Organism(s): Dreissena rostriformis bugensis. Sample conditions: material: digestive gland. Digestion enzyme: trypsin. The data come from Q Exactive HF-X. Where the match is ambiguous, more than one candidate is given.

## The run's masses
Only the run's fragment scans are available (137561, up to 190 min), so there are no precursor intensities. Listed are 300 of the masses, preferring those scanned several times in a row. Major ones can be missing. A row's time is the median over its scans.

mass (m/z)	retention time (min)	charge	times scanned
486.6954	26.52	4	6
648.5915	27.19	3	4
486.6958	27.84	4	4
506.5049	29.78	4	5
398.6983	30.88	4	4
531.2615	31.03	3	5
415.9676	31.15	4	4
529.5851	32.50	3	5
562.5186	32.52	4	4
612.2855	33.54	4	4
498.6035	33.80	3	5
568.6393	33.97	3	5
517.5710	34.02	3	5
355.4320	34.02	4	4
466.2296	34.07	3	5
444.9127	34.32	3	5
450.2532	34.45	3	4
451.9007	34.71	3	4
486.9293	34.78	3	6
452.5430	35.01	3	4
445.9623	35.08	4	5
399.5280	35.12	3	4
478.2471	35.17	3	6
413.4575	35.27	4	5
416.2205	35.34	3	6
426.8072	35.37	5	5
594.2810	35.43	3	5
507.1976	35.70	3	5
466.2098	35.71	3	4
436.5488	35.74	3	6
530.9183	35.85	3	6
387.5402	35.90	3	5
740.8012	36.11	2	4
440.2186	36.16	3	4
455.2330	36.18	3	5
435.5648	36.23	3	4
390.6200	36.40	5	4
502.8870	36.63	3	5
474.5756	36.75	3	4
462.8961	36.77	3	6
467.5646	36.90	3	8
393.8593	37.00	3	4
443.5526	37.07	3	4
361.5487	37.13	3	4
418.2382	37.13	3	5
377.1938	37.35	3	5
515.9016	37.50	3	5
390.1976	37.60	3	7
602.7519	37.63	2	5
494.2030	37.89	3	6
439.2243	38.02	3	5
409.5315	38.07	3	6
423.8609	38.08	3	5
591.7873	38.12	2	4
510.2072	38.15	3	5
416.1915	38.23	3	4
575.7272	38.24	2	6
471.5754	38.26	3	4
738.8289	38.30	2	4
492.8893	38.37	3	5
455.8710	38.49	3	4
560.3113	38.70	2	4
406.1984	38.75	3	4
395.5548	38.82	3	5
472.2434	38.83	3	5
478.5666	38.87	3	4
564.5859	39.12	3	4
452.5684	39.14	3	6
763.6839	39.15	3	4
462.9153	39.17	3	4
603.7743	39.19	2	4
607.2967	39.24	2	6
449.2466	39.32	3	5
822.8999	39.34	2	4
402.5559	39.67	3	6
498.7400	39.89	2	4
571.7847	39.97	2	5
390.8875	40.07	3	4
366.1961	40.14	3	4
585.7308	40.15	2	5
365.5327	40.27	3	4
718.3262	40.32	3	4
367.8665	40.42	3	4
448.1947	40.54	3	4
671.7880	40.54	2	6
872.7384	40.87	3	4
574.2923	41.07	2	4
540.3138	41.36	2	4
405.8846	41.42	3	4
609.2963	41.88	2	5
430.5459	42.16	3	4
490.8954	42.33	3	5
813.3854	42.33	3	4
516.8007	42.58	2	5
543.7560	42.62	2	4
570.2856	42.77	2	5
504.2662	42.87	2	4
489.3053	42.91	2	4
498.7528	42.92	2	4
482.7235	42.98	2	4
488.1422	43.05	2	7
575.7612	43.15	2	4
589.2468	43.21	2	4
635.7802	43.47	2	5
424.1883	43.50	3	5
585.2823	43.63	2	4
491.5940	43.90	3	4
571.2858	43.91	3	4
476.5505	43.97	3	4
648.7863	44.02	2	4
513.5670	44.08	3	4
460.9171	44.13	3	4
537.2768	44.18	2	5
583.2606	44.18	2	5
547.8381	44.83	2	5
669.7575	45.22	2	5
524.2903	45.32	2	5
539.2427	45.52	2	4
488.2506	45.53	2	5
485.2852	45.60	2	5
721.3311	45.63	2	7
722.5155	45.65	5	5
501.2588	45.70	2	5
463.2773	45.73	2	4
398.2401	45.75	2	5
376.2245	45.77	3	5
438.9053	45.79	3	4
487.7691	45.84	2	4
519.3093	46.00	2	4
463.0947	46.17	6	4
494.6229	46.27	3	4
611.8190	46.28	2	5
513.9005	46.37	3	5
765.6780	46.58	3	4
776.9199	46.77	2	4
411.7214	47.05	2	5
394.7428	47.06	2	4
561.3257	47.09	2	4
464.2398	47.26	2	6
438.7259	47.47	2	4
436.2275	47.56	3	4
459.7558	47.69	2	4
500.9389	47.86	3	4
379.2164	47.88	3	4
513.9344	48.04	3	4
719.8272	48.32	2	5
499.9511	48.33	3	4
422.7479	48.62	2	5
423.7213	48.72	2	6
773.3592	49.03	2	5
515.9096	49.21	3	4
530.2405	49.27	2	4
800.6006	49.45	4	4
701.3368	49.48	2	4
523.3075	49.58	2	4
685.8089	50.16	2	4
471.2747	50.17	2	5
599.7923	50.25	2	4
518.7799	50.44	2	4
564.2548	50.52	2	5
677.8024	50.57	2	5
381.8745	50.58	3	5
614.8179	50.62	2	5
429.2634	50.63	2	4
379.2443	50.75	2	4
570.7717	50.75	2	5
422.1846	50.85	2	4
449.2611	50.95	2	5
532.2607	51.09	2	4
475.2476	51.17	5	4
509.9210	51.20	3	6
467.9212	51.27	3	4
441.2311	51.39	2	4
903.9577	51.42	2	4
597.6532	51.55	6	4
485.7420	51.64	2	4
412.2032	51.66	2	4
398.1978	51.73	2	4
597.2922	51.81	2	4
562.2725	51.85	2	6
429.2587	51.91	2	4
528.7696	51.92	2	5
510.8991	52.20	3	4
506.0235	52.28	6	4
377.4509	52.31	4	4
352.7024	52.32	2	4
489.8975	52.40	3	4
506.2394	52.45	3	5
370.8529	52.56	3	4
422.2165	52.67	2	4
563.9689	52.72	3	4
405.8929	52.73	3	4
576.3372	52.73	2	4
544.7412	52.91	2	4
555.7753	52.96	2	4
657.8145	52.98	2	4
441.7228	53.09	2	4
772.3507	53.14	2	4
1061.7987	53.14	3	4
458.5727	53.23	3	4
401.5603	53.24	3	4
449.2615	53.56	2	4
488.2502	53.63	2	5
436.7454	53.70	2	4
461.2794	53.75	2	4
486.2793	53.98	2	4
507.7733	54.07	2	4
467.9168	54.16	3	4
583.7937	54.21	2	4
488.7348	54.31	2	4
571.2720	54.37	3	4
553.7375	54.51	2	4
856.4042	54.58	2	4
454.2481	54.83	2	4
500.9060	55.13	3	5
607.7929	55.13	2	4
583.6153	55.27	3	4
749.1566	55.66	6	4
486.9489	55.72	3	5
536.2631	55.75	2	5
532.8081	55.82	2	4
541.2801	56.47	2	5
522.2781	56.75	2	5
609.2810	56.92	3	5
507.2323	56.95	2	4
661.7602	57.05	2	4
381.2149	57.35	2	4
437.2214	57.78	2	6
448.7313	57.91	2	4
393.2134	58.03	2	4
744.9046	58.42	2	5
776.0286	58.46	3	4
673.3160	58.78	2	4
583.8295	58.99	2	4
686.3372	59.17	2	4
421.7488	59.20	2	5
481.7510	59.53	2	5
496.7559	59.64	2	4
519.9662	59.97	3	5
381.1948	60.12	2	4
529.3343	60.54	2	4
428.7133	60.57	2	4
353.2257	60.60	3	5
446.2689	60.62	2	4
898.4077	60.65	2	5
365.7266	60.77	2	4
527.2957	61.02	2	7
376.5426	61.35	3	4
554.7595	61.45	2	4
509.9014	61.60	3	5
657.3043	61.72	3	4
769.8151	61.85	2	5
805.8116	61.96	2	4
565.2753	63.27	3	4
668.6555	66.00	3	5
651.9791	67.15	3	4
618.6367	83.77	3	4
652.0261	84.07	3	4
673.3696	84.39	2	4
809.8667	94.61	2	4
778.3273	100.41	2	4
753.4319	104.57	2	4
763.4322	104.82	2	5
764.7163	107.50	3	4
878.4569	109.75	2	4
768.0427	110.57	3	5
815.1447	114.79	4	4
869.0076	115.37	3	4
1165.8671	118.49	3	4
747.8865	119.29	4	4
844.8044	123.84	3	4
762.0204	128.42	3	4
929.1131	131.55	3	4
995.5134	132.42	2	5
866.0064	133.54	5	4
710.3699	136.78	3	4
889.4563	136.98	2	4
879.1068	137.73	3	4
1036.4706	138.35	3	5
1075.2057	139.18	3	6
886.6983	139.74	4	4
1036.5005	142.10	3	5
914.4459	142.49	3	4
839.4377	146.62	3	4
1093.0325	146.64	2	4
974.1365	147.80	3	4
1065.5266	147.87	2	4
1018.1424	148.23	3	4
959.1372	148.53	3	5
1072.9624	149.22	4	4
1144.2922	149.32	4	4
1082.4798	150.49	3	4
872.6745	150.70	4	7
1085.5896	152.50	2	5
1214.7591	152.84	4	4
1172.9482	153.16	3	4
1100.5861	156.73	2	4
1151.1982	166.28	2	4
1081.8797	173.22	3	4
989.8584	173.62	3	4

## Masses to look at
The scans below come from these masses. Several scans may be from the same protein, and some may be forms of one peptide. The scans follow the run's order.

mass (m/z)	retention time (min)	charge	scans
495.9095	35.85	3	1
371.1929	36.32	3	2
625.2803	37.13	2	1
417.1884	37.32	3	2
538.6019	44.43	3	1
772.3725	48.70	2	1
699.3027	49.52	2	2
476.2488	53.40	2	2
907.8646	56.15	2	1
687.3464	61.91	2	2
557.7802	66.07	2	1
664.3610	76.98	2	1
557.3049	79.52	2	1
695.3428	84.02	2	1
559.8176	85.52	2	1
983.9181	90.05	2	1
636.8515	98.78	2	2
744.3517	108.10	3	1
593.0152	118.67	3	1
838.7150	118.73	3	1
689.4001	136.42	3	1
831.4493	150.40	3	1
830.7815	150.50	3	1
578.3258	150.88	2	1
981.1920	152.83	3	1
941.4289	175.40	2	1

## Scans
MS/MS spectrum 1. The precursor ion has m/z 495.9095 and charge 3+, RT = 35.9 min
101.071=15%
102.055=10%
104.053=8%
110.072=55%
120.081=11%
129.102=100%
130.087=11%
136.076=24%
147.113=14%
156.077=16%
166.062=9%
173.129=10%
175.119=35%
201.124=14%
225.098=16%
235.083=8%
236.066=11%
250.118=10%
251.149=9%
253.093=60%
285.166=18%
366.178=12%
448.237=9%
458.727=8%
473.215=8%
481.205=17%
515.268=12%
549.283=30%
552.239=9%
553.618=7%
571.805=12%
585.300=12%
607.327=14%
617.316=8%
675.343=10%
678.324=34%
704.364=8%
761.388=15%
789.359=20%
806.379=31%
ID: DHLD[Methyl]GKQETC[Carbamidomethyl]LR
Estimated confidence: toss-up
Close rivals: DHLDGK[Methyl]QETC[Carbamidomethyl]LR - long shot
The peaks do not settle the modification site.
Protein: Mitochondrial import inner membrane translocase subunit (DPMN_112275, A0A9D4QPS0, Dreissena polymorpha)
Peak labels, assuming the first:
m/z 175.119: y1 +R
m/z 448.237: y3 +C[Carbamidomethyl]L
m/z 549.283: y4 +T
m/z 678.324: y5 +E
m/z 806.379: y6 +Q
m/z 617.316: y10^2
m/z 253.093: b2 +DH
m/z 366.178: b3 +L
m/z 552.239: b5 +D[Methyl]G
m/z 789.359: y6-17
m/z 235.083: b2-18
m/z 225.098: a2
m/z 251.149: HL internal
m/z 101.071: imm(Q)
m/z 102.055: imm(E)
m/z 110.072: imm(H)

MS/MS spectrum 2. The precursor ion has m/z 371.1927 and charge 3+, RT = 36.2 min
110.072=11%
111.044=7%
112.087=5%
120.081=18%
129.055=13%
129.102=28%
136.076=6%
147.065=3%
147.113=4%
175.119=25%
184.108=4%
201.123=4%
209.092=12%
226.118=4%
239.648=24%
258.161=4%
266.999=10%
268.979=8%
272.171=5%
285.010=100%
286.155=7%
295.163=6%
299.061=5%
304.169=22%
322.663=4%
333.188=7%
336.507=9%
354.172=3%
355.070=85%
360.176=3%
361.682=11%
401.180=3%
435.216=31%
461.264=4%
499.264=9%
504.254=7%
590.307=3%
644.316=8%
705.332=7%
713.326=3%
ID: NKFDEFRR
Estimated confidence: near certain
Close rivals: none
Protein: Uncharacterized protein (DPMN_097333, A0A9D4LBJ5, Dreissena polymorpha)
Peak labels:
m/z 175.119: y1 +R
m/z 239.648: y3^2 +FR
m/z 304.169: y4^2 +E
m/z 361.682: y5^2 +D
m/z 435.216: y6^2 +F
m/z 499.264: y7^2 +K
m/z 461.264: y3-17
m/z 590.307: y4-17
m/z 295.163: y4-18^2
m/z 705.332: y5-17
m/z 226.118: b2-17
m/z 112.087: imm(R-17)
m/z 120.081: imm(F)

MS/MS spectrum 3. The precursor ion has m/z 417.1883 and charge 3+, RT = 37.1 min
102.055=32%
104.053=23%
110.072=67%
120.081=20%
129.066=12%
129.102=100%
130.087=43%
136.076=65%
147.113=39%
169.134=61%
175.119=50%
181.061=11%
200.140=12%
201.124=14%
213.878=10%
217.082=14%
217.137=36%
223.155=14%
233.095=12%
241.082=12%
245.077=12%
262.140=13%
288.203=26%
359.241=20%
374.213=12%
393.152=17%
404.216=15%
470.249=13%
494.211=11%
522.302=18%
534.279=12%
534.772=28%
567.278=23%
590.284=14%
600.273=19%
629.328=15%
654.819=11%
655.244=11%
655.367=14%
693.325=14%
ID: LMEDGHYAADK
Estimated confidence: very likely
Close rivals: none
Protein: Uncharacterized protein (DPMN_099612, A0A9D4LEC4, Dreissena polymorpha)
Peak labels:
m/z 147.113: y1 +K
m/z 262.140: y2 +D
m/z 404.216: y4 +AA
m/z 567.278: y5 +Y
m/z 129.102: y1-18
m/z 130.087: y1-17
m/z 494.211: y9-18^2
m/z 217.137: a2
m/z 102.055: imm(E)
m/z 104.053: imm(M)
m/z 110.072: imm(H)
m/z 136.076: imm(Y)

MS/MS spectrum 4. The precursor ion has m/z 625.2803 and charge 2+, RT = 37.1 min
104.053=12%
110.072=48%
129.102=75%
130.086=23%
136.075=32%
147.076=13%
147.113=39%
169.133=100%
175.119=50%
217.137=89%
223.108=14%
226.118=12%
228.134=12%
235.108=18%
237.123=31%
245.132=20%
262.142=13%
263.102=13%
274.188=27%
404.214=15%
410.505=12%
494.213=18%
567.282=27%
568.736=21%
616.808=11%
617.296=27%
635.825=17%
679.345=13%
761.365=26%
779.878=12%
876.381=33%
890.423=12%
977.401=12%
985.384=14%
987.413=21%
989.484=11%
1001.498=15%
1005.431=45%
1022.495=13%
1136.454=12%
Same neutral mass as scan 3, in a different charge state and at about the same time. Shared peaks include that scan's y1, y2, y4 and y5.
ID: LMEDGHYAADK
Estimated confidence: near certain
Close rivals: none
Protein: Uncharacterized protein (DPMN_099612, A0A9D4LEC4, Dreissena polymorpha)
Peak labels:
m/z 147.113: y1 +K
m/z 262.142: y2 +D
m/z 404.214: y4 +AA
m/z 567.282: y5 +Y
m/z 761.365: y7 +GH
m/z 876.381: y8 +D
m/z 1005.431: y9 +E
m/z 1136.454: y10 +M
m/z 568.736: y10^2
m/z 245.132: b2 +LM
m/z 129.102: y1-18
m/z 130.086: y1-17
m/z 987.413: y9-18
m/z 494.213: y9-18^2
m/z 217.137: a2
m/z 235.108: YA internal
m/z 104.053: imm(M)
m/z 110.072: imm(H)
m/z 136.075: imm(Y)

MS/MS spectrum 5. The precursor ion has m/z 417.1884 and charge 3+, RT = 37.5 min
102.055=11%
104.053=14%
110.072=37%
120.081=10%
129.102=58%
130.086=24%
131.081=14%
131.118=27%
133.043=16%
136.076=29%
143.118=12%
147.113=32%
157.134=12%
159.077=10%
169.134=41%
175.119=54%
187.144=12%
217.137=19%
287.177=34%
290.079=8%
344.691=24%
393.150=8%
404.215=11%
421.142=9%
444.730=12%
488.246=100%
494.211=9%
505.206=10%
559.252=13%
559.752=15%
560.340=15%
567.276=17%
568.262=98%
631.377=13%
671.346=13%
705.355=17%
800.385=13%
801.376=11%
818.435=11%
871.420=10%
The same precursor as scan 3 and at about the same time. The peaks in common include that scan's y1, y4 and y5.
ID: LMEDGHYAADK
Estimated confidence: very likely
Close rivals: none
Protein: Uncharacterized protein (DPMN_099612, A0A9D4LEC4, Dreissena polymorpha)
Peak labels:
m/z 147.113: y1 +K
m/z 404.215: y4 +AAD
m/z 567.276: y5 +Y
m/z 129.102: y1-18
m/z 130.086: y1-17
m/z 494.211: y9-18^2
m/z 217.137: a2
m/z 102.055: imm(E)
m/z 104.053: imm(M)
m/z 110.072: imm(H)
m/z 136.076: imm(Y)

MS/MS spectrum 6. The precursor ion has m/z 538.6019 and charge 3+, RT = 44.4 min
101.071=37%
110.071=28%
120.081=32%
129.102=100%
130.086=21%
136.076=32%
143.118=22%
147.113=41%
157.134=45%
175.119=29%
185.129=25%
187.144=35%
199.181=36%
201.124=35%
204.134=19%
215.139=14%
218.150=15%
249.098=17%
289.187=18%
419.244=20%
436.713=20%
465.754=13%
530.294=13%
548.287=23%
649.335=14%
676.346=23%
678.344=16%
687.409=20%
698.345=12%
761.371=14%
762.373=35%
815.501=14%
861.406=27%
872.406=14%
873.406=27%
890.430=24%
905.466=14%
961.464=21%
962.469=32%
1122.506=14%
ID: IIQHC[Carbamidomethyl]GTQQEMLR
Estimated confidence: near certain
Close rivals: none
Protein: dynamin GTPase (DPMN_129949, A0A9D4H239, Dreissena polymorpha)
Peak labels:
m/z 175.119: y1 +R
m/z 419.244: y3 +ML
m/z 548.287: y4 +E
m/z 676.346: y5 +Q
m/z 962.469: y8 +GTQ
m/z 1122.506: y9 +C[Carbamidomethyl]
m/z 199.181: a2
m/z 101.071: imm(Q)
m/z 110.071: imm(H)

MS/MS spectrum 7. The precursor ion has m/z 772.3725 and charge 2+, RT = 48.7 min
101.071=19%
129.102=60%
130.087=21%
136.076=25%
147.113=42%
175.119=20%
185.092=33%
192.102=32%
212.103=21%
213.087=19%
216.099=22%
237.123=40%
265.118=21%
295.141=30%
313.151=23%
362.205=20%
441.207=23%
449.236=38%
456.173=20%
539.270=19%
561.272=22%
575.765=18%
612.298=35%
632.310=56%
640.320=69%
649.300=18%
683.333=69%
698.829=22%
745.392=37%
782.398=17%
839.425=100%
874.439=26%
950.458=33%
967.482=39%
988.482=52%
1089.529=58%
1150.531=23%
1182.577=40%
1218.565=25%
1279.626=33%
ID: YTPSQQGVAYSSGAK
Estimated confidence: near certain
Close rivals: none
Protein: SKI-interacting protein SKIP SNW domain-containing protein (DPMN_096645, A0A9D4L9K2, Dreissena polymorpha)
Peak labels:
m/z 147.113: y1 +K
m/z 362.205: y4 +SGA
m/z 449.236: y5 +S
m/z 612.298: y6 +Y
m/z 683.333: y7 +A
m/z 782.398: y8 +V
m/z 839.425: y9 +G
m/z 967.482: y10 +Q
m/z 1182.577: y12 +SQ
m/z 1279.626: y13 +P
m/z 640.320: y13^2
m/z 265.118: b2 +YT
m/z 129.102: y1-18
m/z 130.087: y1-17
m/z 950.458: y10-17
m/z 539.270: y11-18^2
m/z 237.123: a2
m/z 185.092: PS internal
m/z 216.099: SQ internal
m/z 295.141: PSQ-18 internal
m/z 313.151: PSQ internal
m/z 441.207: PSQQ internal
m/z 101.071: imm(Q)
m/z 136.076: imm(Y)

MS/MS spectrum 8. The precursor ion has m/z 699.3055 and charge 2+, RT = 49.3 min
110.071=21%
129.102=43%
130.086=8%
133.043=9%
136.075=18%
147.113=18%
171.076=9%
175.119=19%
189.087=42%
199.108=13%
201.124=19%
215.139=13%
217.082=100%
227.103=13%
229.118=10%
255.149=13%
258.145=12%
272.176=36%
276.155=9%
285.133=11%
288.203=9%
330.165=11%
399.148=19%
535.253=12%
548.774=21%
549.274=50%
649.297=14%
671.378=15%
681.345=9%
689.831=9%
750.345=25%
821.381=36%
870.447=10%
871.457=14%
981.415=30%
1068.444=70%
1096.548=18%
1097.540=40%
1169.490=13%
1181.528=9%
ID: SEISC[Carbamidomethyl]ATNC[Carbamidomethyl]VEK
Estimated confidence: near certain
Close rivals: none
Protein: Mitochondrial import inner membrane translocase subunit (DPMN_095498, A0A9D4R2T2, Dreissena polymorpha)
Peak labels:
m/z 147.113: y1 +K
m/z 276.155: y2 +E
m/z 535.253: y4 +C[Carbamidomethyl]V
m/z 649.297: y5 +N
m/z 750.345: y6 +T
m/z 821.381: y7 +A
m/z 981.415: y8 +C[Carbamidomethyl]
m/z 1068.444: y9 +S
m/z 1181.528: y10 +I
m/z 217.082: b2 +SE
m/z 330.165: b3 +I
m/z 129.102: y1-18
m/z 130.086: y1-17
m/z 258.145: y2-18
m/z 189.087: a2
m/z 201.124: IS internal
m/z 229.118: VE internal
m/z 133.043: imm(C(cam))

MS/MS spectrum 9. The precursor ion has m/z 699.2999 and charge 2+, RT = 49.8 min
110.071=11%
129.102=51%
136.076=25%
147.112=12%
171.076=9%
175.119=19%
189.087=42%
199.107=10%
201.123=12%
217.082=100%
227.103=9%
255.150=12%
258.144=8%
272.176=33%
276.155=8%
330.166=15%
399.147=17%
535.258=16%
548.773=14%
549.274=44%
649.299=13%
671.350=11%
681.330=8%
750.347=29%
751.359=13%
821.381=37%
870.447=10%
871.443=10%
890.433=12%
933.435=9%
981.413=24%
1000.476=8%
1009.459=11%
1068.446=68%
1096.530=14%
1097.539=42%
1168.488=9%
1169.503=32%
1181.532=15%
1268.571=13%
Same precursor as scan 8. Shared peaks include that scan's y2, y4, y5, y6, y7, y8, y9 and y10.
ID: SEISC[Carbamidomethyl]ATNC[Carbamidomethyl]VEK
Estimated confidence: very likely
Close rivals: none
Protein: Mitochondrial import inner membrane translocase subunit (DPMN_095498, A0A9D4R2T2, Dreissena polymorpha)
Peak labels:
m/z 147.112: y1 +K
m/z 276.155: y2 +E
m/z 535.258: y4 +C[Carbamidomethyl]V
m/z 649.299: y5 +N
m/z 750.347: y6 +T
m/z 821.381: y7 +A
m/z 981.413: y8 +C[Carbamidomethyl]
m/z 1068.446: y9 +S
m/z 1181.532: y10 +I
m/z 217.082: b2 +SE
m/z 330.166: b3 +I
m/z 129.102: y1-18
m/z 258.144: y2-18
m/z 189.087: a2
m/z 201.123: IS internal

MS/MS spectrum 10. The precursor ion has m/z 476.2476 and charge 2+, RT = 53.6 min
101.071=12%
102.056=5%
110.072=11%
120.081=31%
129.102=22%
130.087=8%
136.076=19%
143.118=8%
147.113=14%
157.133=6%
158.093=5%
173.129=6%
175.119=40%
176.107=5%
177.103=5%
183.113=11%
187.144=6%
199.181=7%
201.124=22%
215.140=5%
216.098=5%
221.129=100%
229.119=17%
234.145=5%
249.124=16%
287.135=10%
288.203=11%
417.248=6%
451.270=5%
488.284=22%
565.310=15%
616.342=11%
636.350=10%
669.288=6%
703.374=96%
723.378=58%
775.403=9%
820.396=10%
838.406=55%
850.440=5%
ID: IDSANYIR
Estimated confidence: near certain
Close rivals: none
Protein: Mitochondrial import inner membrane translocase subunit (DPMN_112275, A0A9D4QPS0, Dreissena polymorpha)
Peak labels:
m/z 175.119: y1 +R
m/z 288.203: y2 +I
m/z 451.270: y3 +Y
m/z 565.310: y4 +N
m/z 636.350: y5 +A
m/z 723.378: y6 +S
m/z 838.406: y7 +D
m/z 229.119: b2 +ID
m/z 158.093: y1-17
m/z 820.396: y7-18
m/z 201.124: a2
m/z 136.076: imm(Y)

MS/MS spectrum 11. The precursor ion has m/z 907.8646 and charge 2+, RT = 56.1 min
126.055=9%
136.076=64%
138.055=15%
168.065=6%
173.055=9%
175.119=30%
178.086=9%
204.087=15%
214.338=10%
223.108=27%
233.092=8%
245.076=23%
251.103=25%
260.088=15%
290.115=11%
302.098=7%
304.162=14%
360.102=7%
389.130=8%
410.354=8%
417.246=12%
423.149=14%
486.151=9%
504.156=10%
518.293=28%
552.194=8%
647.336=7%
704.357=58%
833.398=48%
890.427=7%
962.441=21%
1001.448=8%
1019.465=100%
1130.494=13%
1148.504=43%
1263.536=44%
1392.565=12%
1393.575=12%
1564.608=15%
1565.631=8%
ID: not identified

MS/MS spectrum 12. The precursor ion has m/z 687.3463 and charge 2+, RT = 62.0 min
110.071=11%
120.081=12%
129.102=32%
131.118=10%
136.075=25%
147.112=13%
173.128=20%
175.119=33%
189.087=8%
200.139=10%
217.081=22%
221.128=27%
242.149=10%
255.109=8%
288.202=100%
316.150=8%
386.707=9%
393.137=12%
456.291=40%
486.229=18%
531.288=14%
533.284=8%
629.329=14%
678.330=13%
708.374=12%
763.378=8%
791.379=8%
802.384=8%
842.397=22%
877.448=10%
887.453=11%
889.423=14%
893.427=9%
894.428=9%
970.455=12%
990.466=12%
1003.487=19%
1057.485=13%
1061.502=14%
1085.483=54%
ID: no reliable match

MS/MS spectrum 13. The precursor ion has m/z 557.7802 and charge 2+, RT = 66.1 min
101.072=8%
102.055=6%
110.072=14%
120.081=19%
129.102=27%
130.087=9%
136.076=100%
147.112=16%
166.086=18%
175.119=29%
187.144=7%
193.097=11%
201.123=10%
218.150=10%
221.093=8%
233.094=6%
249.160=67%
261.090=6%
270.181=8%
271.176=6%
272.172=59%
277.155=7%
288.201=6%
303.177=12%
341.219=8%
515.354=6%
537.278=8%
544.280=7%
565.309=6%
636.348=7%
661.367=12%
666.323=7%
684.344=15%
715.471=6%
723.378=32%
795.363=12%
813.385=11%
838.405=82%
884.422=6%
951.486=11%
Against scan 10, this peptide measures about 163.07 Da heavier. Recurring here: scan 10's y1, y2, y4, y5, y6 and y7.
ID: YIDSANYIR
Estimated confidence: near certain
Close rivals: none
Protein: Mitochondrial import inner membrane translocase subunit (DPMN_112275, A0A9D4QPS0, Dreissena polymorpha)
Peak labels:
m/z 175.119: y1 +R
m/z 288.201: y2 +I
m/z 565.309: y4 +NY
m/z 636.348: y5 +A
m/z 723.378: y6 +S
m/z 838.405: y7 +D
m/z 951.486: y8 +I
m/z 277.155: b2 +YI
m/z 271.176: y2-17
m/z 249.160: a2
m/z 136.076: imm(Y)

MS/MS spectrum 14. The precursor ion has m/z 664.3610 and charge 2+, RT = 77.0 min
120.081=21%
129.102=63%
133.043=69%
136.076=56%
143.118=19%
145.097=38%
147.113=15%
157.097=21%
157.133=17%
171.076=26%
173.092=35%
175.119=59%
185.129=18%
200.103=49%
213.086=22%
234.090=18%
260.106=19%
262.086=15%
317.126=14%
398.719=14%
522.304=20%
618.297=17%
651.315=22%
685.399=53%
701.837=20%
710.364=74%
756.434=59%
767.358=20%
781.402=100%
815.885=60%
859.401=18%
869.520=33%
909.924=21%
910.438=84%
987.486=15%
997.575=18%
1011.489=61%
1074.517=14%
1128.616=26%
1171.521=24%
ID: AQMQIAPVISNR
Estimated confidence: near certain
Close rivals: none
Protein: SKI-interacting protein SKIP SNW domain-containing protein (DPMN_096645, A0A9D4L9K2, Dreissena polymorpha)
Peak labels:
m/z 175.119: y1 +R
m/z 685.399: y6
m/z 756.434: y7 +A
m/z 869.520: y8 +I
m/z 997.575: y9 +Q
m/z 1128.616: y10 +M
m/z 200.103: b2 +AQ

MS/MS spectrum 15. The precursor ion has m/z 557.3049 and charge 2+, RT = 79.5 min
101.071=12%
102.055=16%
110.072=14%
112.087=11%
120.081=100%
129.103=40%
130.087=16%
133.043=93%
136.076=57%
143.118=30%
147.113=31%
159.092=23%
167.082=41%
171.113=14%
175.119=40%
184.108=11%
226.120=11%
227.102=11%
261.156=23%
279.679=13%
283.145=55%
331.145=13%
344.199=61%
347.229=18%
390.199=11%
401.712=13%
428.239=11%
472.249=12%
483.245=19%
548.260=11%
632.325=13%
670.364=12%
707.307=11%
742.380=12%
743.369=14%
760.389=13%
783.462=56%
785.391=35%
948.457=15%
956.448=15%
ID: GLC[Carbamidomethyl]PEPISLK
Estimated confidence: likely
Close rivals: none
Protein: dynamin GTPase (DPMN_129949, A0A9D4H239, Dreissena polymorpha), if the peptide is right
Peak labels:
m/z 147.113: y1 +K
m/z 347.229: y3 +SL
m/z 783.462: y7
m/z 472.249: y8^2 +C[Carbamidomethyl]
m/z 171.113: b2 +GL
m/z 331.145: b3 +C[Carbamidomethyl]
m/z 129.103: y1-18
m/z 130.087: y1-17
m/z 143.118: a2
m/z 102.055: imm(E)
m/z 133.043: imm(C(cam))

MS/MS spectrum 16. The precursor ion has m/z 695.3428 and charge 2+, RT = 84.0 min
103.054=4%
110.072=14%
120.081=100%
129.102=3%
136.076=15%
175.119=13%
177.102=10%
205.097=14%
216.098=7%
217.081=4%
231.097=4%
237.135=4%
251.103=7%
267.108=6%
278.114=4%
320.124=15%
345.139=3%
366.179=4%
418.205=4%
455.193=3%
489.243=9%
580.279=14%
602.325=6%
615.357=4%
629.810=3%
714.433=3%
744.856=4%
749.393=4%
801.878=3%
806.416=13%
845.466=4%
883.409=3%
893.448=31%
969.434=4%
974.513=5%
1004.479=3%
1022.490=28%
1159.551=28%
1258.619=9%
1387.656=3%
ID: SEAQEMVQALQR
Estimated confidence: very likely
Close rivals: none
Protein: dynamin GTPase (DPMN_129949, A0A9D4H239, Dreissena polymorpha)
Peak labels:
m/z 175.119: y1 +R
m/z 615.357: y5
m/z 714.433: y6 +V
m/z 845.466: y7 +M
m/z 974.513: y8 +E
m/z 217.081: b2 +SE

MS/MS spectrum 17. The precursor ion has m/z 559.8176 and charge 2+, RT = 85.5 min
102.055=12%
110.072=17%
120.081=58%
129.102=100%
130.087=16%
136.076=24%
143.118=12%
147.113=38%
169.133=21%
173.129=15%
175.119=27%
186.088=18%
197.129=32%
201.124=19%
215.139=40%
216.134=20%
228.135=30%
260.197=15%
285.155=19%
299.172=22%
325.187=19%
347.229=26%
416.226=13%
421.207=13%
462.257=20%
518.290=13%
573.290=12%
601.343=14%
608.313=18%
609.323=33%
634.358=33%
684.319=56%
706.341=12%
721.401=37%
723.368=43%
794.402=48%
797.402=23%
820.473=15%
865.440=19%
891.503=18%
ID: INAVLTFANR
Estimated confidence: near certain
Close rivals: none
Protein: Uncharacterized protein (DPMN_099612, A0A9D4LEC4, Dreissena polymorpha)
Peak labels:
m/z 175.119: y1 +R
m/z 608.313: y5
m/z 721.401: y6 +L
m/z 820.473: y7 +V
m/z 891.503: y8 +A
m/z 228.135: b2 +IN
m/z 299.172: b3 +A
m/z 285.155: NAV internal
m/z 120.081: imm(F)

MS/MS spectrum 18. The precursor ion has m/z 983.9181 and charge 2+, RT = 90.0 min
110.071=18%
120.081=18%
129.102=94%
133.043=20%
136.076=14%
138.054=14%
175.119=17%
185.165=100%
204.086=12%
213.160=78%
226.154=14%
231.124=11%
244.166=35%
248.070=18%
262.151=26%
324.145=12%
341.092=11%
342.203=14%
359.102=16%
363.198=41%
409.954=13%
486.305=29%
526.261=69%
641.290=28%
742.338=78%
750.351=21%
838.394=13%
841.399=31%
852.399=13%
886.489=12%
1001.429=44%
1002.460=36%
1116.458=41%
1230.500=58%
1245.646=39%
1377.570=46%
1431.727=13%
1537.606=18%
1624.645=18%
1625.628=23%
ID: LVESC[Carbamidomethyl]FNDC[Carbamidomethyl]VTDYTSR at M+1
Estimated confidence: near certain
Close rivals: none
Protein: Mitochondrial import inner membrane translocase subunit (DPMN_095498, A0A9D4R2T2, Dreissena polymorpha)
Peak labels:
m/z 175.119: y1 +R
m/z 262.151: y2 +S
m/z 363.198: y3 +T
m/z 526.261: y4 +Y
m/z 641.290: y5 +D
m/z 742.338: y6 +T
m/z 841.399: y7 +V
m/z 1001.429: y8 +C[Carbamidomethyl]
m/z 1116.458: y9 +D
m/z 1230.500: y10 +N
m/z 1377.570: y11 +F
m/z 1537.606: y12 +C[Carbamidomethyl]
m/z 1624.645: y13 +S
m/z 213.160: b2 +LV
m/z 342.203: b3 +E
m/z 185.165: a2
m/z 248.070: SC[Carbamidomethyl] internal
m/z 120.081: imm(F)
m/z 133.043: imm(C(cam))
m/z 136.076: imm(Y)

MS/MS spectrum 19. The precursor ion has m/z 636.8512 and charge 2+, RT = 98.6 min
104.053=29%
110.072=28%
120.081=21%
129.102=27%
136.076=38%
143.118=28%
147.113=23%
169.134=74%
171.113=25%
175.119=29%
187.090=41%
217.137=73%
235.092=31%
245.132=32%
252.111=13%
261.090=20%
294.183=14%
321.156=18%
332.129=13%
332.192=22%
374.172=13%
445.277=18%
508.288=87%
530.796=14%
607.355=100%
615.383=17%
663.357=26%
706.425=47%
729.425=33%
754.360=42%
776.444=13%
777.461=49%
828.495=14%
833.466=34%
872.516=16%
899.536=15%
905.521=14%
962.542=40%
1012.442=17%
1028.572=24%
ID: no peptide assigned

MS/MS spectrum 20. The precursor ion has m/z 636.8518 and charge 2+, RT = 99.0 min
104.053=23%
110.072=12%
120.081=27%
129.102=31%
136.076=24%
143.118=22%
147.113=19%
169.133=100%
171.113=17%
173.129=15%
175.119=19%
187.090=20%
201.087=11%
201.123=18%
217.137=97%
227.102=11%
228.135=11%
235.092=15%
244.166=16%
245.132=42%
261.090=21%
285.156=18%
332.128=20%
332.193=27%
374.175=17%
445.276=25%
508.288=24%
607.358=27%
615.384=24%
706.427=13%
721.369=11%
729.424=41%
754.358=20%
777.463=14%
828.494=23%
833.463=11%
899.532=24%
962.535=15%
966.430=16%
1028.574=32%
ID: no reliable match

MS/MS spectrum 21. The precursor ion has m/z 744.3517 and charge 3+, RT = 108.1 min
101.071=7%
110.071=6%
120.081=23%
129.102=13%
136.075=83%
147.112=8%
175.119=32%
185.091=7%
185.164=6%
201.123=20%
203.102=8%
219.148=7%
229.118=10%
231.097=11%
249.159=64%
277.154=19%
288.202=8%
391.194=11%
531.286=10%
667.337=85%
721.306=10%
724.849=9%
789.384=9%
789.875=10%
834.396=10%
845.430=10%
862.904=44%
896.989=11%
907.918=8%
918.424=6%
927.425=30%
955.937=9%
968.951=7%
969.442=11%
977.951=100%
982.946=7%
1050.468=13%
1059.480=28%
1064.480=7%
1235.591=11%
ID: IYTEFEDIRTEISNETDR
Estimated confidence: near certain
Close rivals: none
Protein: dynamin GTPase (DPMN_129949, A0A9D4H239, Dreissena polymorpha)
Peak labels:
m/z 175.119: y1 +R
m/z 391.194: y3 +TD
m/z 721.306: y6 +SNE
m/z 834.396: y7 +I
m/z 1064.480: y9 +TE
m/z 667.337: y11^2 +IR
m/z 724.849: y12^2 +D
m/z 862.904: y14^2 +FE
m/z 927.425: y15^2 +E
m/z 977.951: y16^2 +T
m/z 1059.480: y17^2 +Y
m/z 277.154: b2 +IY
m/z 918.424: y15-18^2
m/z 968.951: y16-18^2
m/z 969.442: y16-17^2
m/z 1050.468: y17-18^2
m/z 249.159: a2
m/z 201.123: IS internal
m/z 203.102: TE-28 internal
m/z 229.118: DI internal
m/z 231.097: TE internal
m/z 120.081: imm(F)
m/z 136.075: imm(Y)

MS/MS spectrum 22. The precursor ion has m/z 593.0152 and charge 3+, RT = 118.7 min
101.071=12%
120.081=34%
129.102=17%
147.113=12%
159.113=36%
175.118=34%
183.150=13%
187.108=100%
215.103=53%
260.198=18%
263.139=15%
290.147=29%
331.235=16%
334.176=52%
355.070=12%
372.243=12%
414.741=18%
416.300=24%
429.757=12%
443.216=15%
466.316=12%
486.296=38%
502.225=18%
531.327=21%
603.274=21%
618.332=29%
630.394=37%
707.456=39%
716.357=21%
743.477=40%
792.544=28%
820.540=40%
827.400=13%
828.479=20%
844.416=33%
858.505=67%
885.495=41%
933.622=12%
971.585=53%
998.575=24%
ID: RPLVLQLIQITPDDR
Estimated confidence: near certain
Close rivals: none
Protein: dynamin GTPase (DPMN_129949, A0A9D4H239, Dreissena polymorpha)
Peak labels:
m/z 175.118: y1 +R
m/z 290.147: y2 +D
m/z 502.225: y4 +PD
m/z 603.274: y5 +T
m/z 716.357: y6 +I
m/z 844.416: y7 +Q
m/z 466.316: b4
m/z 707.456: b6 +LQ
m/z 820.540: b7 +L
m/z 933.622: b8 +I
m/z 792.544: a7
m/z 101.071: imm(Q)
Further peaks fit a co-eluting peptide: DVLDLVDKLR, charge 2, m/z 593.34; its peaks: b2 215.103, y3 416.300, b4 443.216, y4 531.327, y5 630.394, y6 743.477, y7 858.505, y8 971.585

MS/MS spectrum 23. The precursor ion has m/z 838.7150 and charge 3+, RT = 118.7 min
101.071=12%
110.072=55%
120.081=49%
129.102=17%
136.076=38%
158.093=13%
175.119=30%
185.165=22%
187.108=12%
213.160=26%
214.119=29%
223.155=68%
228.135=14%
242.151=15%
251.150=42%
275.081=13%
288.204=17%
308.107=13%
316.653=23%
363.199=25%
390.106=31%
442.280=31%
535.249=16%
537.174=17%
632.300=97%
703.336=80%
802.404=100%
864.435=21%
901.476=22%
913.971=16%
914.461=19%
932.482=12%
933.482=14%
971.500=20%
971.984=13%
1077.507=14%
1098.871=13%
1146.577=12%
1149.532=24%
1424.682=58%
ID: VIAGDQLGC[Carbamidomethyl]YFC[Carbamidomethyl]NDVVAPGDSTR
Estimated confidence: very likely
Close rivals: none
Protein: Uncharacterized protein (DPMN_005534, A0A9D4RWP0, Dreissena polymorpha)
Peak labels:
m/z 175.119: y1 +R
m/z 363.199: y3 +ST
m/z 535.249: y5 +GD
m/z 632.300: y6 +P
m/z 316.653: y6^2
m/z 703.336: y7 +A
m/z 802.404: y8 +V
m/z 901.476: y9 +V
m/z 213.160: b2 +VI
m/z 1077.507: b10
m/z 158.093: y1-17
m/z 185.165: a2
m/z 242.151: QL internal
m/z 275.081: C[Carbamidomethyl]N internal
m/z 308.107: FC[Carbamidomethyl] internal
m/z 390.106: C[Carbamidomethyl]ND internal
m/z 537.174: FC[Carbamidomethyl]ND internal
m/z 101.071: imm(Q)
m/z 120.081: imm(F)
m/z 136.076: imm(Y)

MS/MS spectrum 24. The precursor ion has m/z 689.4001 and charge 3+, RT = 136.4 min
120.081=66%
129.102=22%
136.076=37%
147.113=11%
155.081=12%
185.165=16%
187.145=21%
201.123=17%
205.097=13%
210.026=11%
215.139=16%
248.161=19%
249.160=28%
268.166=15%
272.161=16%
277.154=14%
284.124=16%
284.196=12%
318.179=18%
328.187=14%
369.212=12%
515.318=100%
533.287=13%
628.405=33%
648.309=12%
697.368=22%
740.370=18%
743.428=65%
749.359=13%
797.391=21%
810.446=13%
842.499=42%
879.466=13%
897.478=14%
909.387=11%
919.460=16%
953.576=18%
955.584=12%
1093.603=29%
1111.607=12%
ID: IYSPHVISLTLVDLPGITK
Estimated confidence: near certain
Close rivals: none
Protein: dynamin GTPase (DPMN_129949, A0A9D4H239, Dreissena polymorpha)
Peak labels:
m/z 147.113: y1 +K
m/z 248.161: y2 +T
m/z 515.318: y5 +PGI
m/z 628.405: y6 +L
m/z 743.428: y7 +D
m/z 842.499: y8 +V
m/z 955.584: y9 +L
m/z 277.154: b2 +IY
m/z 697.368: b6
m/z 810.446: b7 +I
m/z 897.478: b8 +S
m/z 1111.607: b10 +LT
m/z 129.102: y1-18
m/z 201.123: y4-17^2
m/z 879.466: b8-18
m/z 1093.603: b10-18
m/z 249.160: a2
m/z 155.081: PG internal
m/z 187.145: LT-28 internal
m/z 215.139: LT internal
m/z 268.166: LPG internal
m/z 272.161: GIT internal
m/z 328.187: LVD internal
m/z 369.212: PGIT internal
m/z 136.076: imm(Y)

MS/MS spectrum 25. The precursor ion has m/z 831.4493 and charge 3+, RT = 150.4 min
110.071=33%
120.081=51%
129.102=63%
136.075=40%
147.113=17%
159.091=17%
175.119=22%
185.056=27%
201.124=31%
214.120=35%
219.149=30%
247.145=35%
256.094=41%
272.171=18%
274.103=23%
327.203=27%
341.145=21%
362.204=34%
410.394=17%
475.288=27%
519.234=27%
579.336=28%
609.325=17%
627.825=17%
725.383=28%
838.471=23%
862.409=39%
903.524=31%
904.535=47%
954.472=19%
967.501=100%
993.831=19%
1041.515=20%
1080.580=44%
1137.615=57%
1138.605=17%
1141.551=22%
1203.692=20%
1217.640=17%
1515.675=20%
ID: LKPTNNMVENLVGIELSYINTK at M+2
Estimated confidence: very likely
Close rivals: none
Protein: dynamin GTPase (DPMN_129949, A0A9D4H239, Dreissena polymorpha)
Peak labels:
m/z 147.113: y1 +K
m/z 362.204: y3 +NT
m/z 475.288: y4 +I
m/z 725.383: y6 +SY
m/z 838.471: y7 +L
m/z 967.501: y8 +E
m/z 1080.580: y9 +I
m/z 1137.615: y10 +G
m/z 1141.551: b10
m/z 627.825: b11^2 +L
m/z 129.102: y1-18
m/z 327.203: KPT internal
m/z 136.075: imm(Y)

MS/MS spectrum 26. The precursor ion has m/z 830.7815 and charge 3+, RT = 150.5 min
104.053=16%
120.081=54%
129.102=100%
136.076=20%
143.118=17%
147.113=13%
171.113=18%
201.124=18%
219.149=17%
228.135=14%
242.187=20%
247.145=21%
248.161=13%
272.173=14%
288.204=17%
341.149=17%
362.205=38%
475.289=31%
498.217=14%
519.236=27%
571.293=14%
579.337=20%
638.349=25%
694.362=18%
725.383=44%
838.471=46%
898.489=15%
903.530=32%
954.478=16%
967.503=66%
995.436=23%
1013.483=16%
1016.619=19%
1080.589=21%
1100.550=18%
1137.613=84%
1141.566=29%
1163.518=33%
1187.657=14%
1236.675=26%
ID: LKPTNNMVENLVGIELSYINTK
Estimated confidence: near certain
Close rivals: none
Protein: dynamin GTPase (DPMN_129949, A0A9D4H239, Dreissena polymorpha)
Peak labels:
m/z 147.113: y1 +K
m/z 248.161: y2 +T
m/z 362.205: y3 +N
m/z 475.289: y4 +I
m/z 638.349: y5 +Y
m/z 725.383: y6 +S
m/z 838.471: y7 +L
m/z 967.503: y8 +E
m/z 1080.589: y9 +I
m/z 1137.613: y10 +G
m/z 1236.675: y11 +V
m/z 242.187: b2 +LK
m/z 898.489: b8
m/z 1141.566: b10 +EN
m/z 571.293: b10^2
m/z 129.102: y1-18
m/z 143.118: GI-28 internal
m/z 171.113: GI internal
m/z 201.124: LS internal
m/z 228.135: NL internal
m/z 104.053: imm(M)
m/z 136.076: imm(Y)

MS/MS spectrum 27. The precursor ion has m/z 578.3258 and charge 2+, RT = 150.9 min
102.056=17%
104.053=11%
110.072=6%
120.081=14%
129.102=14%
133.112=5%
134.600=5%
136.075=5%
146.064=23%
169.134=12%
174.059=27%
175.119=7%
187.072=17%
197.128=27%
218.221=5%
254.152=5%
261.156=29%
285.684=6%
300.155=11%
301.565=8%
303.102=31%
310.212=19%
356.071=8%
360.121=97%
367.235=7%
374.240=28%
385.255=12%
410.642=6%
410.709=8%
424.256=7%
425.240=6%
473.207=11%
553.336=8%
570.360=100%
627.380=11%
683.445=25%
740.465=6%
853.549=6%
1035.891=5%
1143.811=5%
ID: [Acetyl]-MEGLIPVINK
Estimated confidence: near certain
Close rivals: none
Protein: dynamin GTPase (DPMN_129949, A0A9D4H239, Dreissena polymorpha)
Peak labels:
m/z 261.156: y2 +NK
m/z 374.240: y3 +I
m/z 570.360: y5 +PV
m/z 285.684: y5^2
m/z 683.445: y6 +I
m/z 853.549: y8 +GL
m/z 174.059: b1 +[Acetyl]-M
m/z 303.102: b2 +E
m/z 360.121: b3 +G
m/z 473.207: b4 +L
m/z 129.102: y1-18
m/z 553.336: y5-17
m/z 146.064: a1
m/z 169.134: PV-28 internal
m/z 187.072: EG internal
m/z 197.128: PV internal
m/z 300.155: EGL internal
m/z 310.212: IPV internal
m/z 424.256: PVIN internal
m/z 102.056: imm(E)
m/z 104.053: imm(M)

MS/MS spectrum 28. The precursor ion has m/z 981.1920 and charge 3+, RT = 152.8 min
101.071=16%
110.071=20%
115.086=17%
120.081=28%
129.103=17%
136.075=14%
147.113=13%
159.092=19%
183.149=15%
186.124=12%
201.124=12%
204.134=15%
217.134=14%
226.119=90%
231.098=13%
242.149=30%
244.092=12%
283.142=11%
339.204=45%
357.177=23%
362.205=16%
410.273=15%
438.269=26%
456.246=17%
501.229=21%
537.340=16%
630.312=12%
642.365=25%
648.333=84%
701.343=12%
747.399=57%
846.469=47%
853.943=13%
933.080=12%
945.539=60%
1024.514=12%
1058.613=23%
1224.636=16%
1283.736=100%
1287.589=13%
ID: LQDVFNTVGSENIQLPQIVVVGTQSAGK
Estimated confidence: very likely
Close rivals: none
Protein: dynamin GTPase (DPMN_129949, A0A9D4H239, Dreissena polymorpha)
Peak labels:
m/z 147.113: y1 +K
m/z 204.134: y2 +G
m/z 362.205: y4 +SA
m/z 648.333: y7 +GTQ
m/z 747.399: y8 +V
m/z 846.469: y9 +V
m/z 945.539: y10 +V
m/z 1058.613: y11 +I
m/z 1283.736: y13 +PQ
m/z 642.365: y13^2
m/z 242.149: b2 +LQ
m/z 357.177: b3 +D
m/z 456.246: b4 +V
m/z 129.103: y1-18
m/z 186.124: y2-18
m/z 630.312: y7-18
m/z 1287.589: b12-17
m/z 201.124: TV internal
m/z 226.119: PQ internal
m/z 244.092: QD internal
m/z 339.204: QLP internal
m/z 438.269: PQIV internal
m/z 537.340: PQIVV internal
m/z 101.071: imm(Q)
m/z 120.081: imm(F)

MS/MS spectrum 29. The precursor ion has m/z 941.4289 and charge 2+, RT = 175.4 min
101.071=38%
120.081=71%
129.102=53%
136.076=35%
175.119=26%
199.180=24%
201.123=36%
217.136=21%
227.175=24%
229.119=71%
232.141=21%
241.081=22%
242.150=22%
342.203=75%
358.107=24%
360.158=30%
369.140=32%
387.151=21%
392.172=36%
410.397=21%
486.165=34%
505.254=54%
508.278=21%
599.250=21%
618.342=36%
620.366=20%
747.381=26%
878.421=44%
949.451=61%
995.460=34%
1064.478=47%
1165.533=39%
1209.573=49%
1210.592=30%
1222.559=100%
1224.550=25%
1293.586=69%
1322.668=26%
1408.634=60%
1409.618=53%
ID: LDLMDAGTDAMEILC[Carbamidomethyl]GR at M+1
Estimated confidence: near certain
Close rivals: none
Protein: dynamin GTPase (DPMN_129949, A0A9D4H239, Dreissena polymorpha)
Peak labels:
m/z 175.119: y1 +R
m/z 232.141: y2 +G
m/z 392.172: y3 +C[Carbamidomethyl]
m/z 505.254: y4 +L
m/z 618.342: y5 +I
m/z 747.381: y6 +E
m/z 878.421: y7 +M
m/z 949.451: y8 +A
m/z 1064.478: y9 +D
m/z 1165.533: y10 +T
m/z 1222.559: y11 +G
m/z 1293.586: y12 +A
m/z 1408.634: y13 +D
m/z 229.119: b2 +LD
m/z 342.203: b3 +L
m/z 201.123: a2
m/z 199.180: IL-28 internal
m/z 227.175: IL internal
m/z 360.158: DLM internal

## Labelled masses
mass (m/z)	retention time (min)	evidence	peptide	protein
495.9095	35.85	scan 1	DHLD[Methyl]GKQETC[Carbamidomethyl]LR (site uncertain)	Mitochondrial import inner membrane translocase subunit (A0A9D4QPS0)
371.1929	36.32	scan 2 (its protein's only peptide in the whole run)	NKFDEFRR	Uncharacterized protein (A0A9D4LBJ5) (rests on one peptide)
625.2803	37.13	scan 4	LMEDGHYAADK	Uncharacterized protein (A0A9D4LEC4)
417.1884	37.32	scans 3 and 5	LMEDGHYAADK	Uncharacterized protein (A0A9D4LEC4)
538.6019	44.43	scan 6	IIQHC[Carbamidomethyl]GTQQEMLR	dynamin GTPase (A0A9D4H239)
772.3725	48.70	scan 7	YTPSQQGVAYSSGAK	SKI-interacting protein SKIP SNW domain-containing protein (A0A9D4L9K2)
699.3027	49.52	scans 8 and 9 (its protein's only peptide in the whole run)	SEISC[Carbamidomethyl]ATNC[Carbamidomethyl]VEK	Mitochondrial import inner membrane translocase subunit (A0A9D4R2T2) (rests on one peptide)
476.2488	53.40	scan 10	IDSANYIR	Mitochondrial import inner membrane translocase subunit (A0A9D4QPS0)
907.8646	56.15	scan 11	unknown	-
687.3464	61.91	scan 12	unknown	-
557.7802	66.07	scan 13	YIDSANYIR	Mitochondrial import inner membrane translocase subunit (A0A9D4QPS0)
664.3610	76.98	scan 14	AQMQIAPVISNR	SKI-interacting protein SKIP SNW domain-containing protein (A0A9D4L9K2)
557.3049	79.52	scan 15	GLC[Carbamidomethyl]PEPISLK (uncertain)	dynamin GTPase (A0A9D4H239), if the peptide is right
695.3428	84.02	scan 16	SEAQEMVQALQR	dynamin GTPase (A0A9D4H239)
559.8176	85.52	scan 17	INAVLTFANR	Uncharacterized protein (A0A9D4LEC4)
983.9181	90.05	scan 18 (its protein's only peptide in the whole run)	LVESC[Carbamidomethyl]FNDC[Carbamidomethyl]VTDYTSR at M+1	Mitochondrial import inner membrane translocase subunit (A0A9D4R2T2) (rests on one peptide)
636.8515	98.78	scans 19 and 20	unknown	-
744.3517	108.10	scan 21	IYTEFEDIRTEISNETDR	dynamin GTPase (A0A9D4H239)
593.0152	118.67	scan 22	RPLVLQLIQITPDDR	dynamin GTPase (A0A9D4H239)
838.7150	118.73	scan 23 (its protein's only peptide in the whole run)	VIAGDQLGC[Carbamidomethyl]YFC[Carbamidomethyl]NDVVAPGDSTR	Uncharacterized protein (A0A9D4RWP0) (rests on one peptide)
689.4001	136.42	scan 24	IYSPHVISLTLVDLPGITK	dynamin GTPase (A0A9D4H239)
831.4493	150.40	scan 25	LKPTNNMVENLVGIELSYINTK at M+2	dynamin GTPase (A0A9D4H239)
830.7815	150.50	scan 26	LKPTNNMVENLVGIELSYINTK	dynamin GTPase (A0A9D4H239)
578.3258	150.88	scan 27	[Acetyl]-MEGLIPVINK	dynamin GTPase (A0A9D4H239)
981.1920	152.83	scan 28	LQDVFNTVGSENIQLPQIVVVGTQSAGK	dynamin GTPase (A0A9D4H239)
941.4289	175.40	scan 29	LDLMDAGTDAMEILC[Carbamidomethyl]GR at M+1	dynamin GTPase (A0A9D4H239)

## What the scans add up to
- Scans 1, 10 and 13: 3 peptides of Mitochondrial import inner membrane translocase subunit (DPMN_112275, A0A9D4QPS0, Dreissena polymorpha). These scans cover residues 60-71 and 77-85 of its 98 residues.
- Scans 3, 4, 5 and 17: 2 peptides of Uncharacterized protein (DPMN_099612, A0A9D4LEC4, Dreissena polymorpha). These scans cover residues 58-78 of its 91 residues.
- Scans 6, 16, 21, 22, 24, 25, 26, 27, 28 and 29: 9 peptides of dynamin GTPase (DPMN_129949, A0A9D4H239, Dreissena polymorpha). These scans cover residues 1-38, 61-75, 101-118, 135-153, 218-234, 443-455, 475-496 and 688-699 of its 713 residues. Scan 15 may belong here too.
- Scans 7 and 14: 2 peptides of SKI-interacting protein SKIP SNW domain-containing protein (DPMN_096645, A0A9D4L9K2, Dreissena polymorpha). These scans cover residues 28-39 and 178-192 of its 532 residues.
- Scans 8, 9 and 18: 2 peptides of Mitochondrial import inner membrane translocase subunit (DPMN_095498, A0A9D4R2T2, Dreissena polymorpha). These scans cover residues 29-44 and 49-60 of its 92 residues.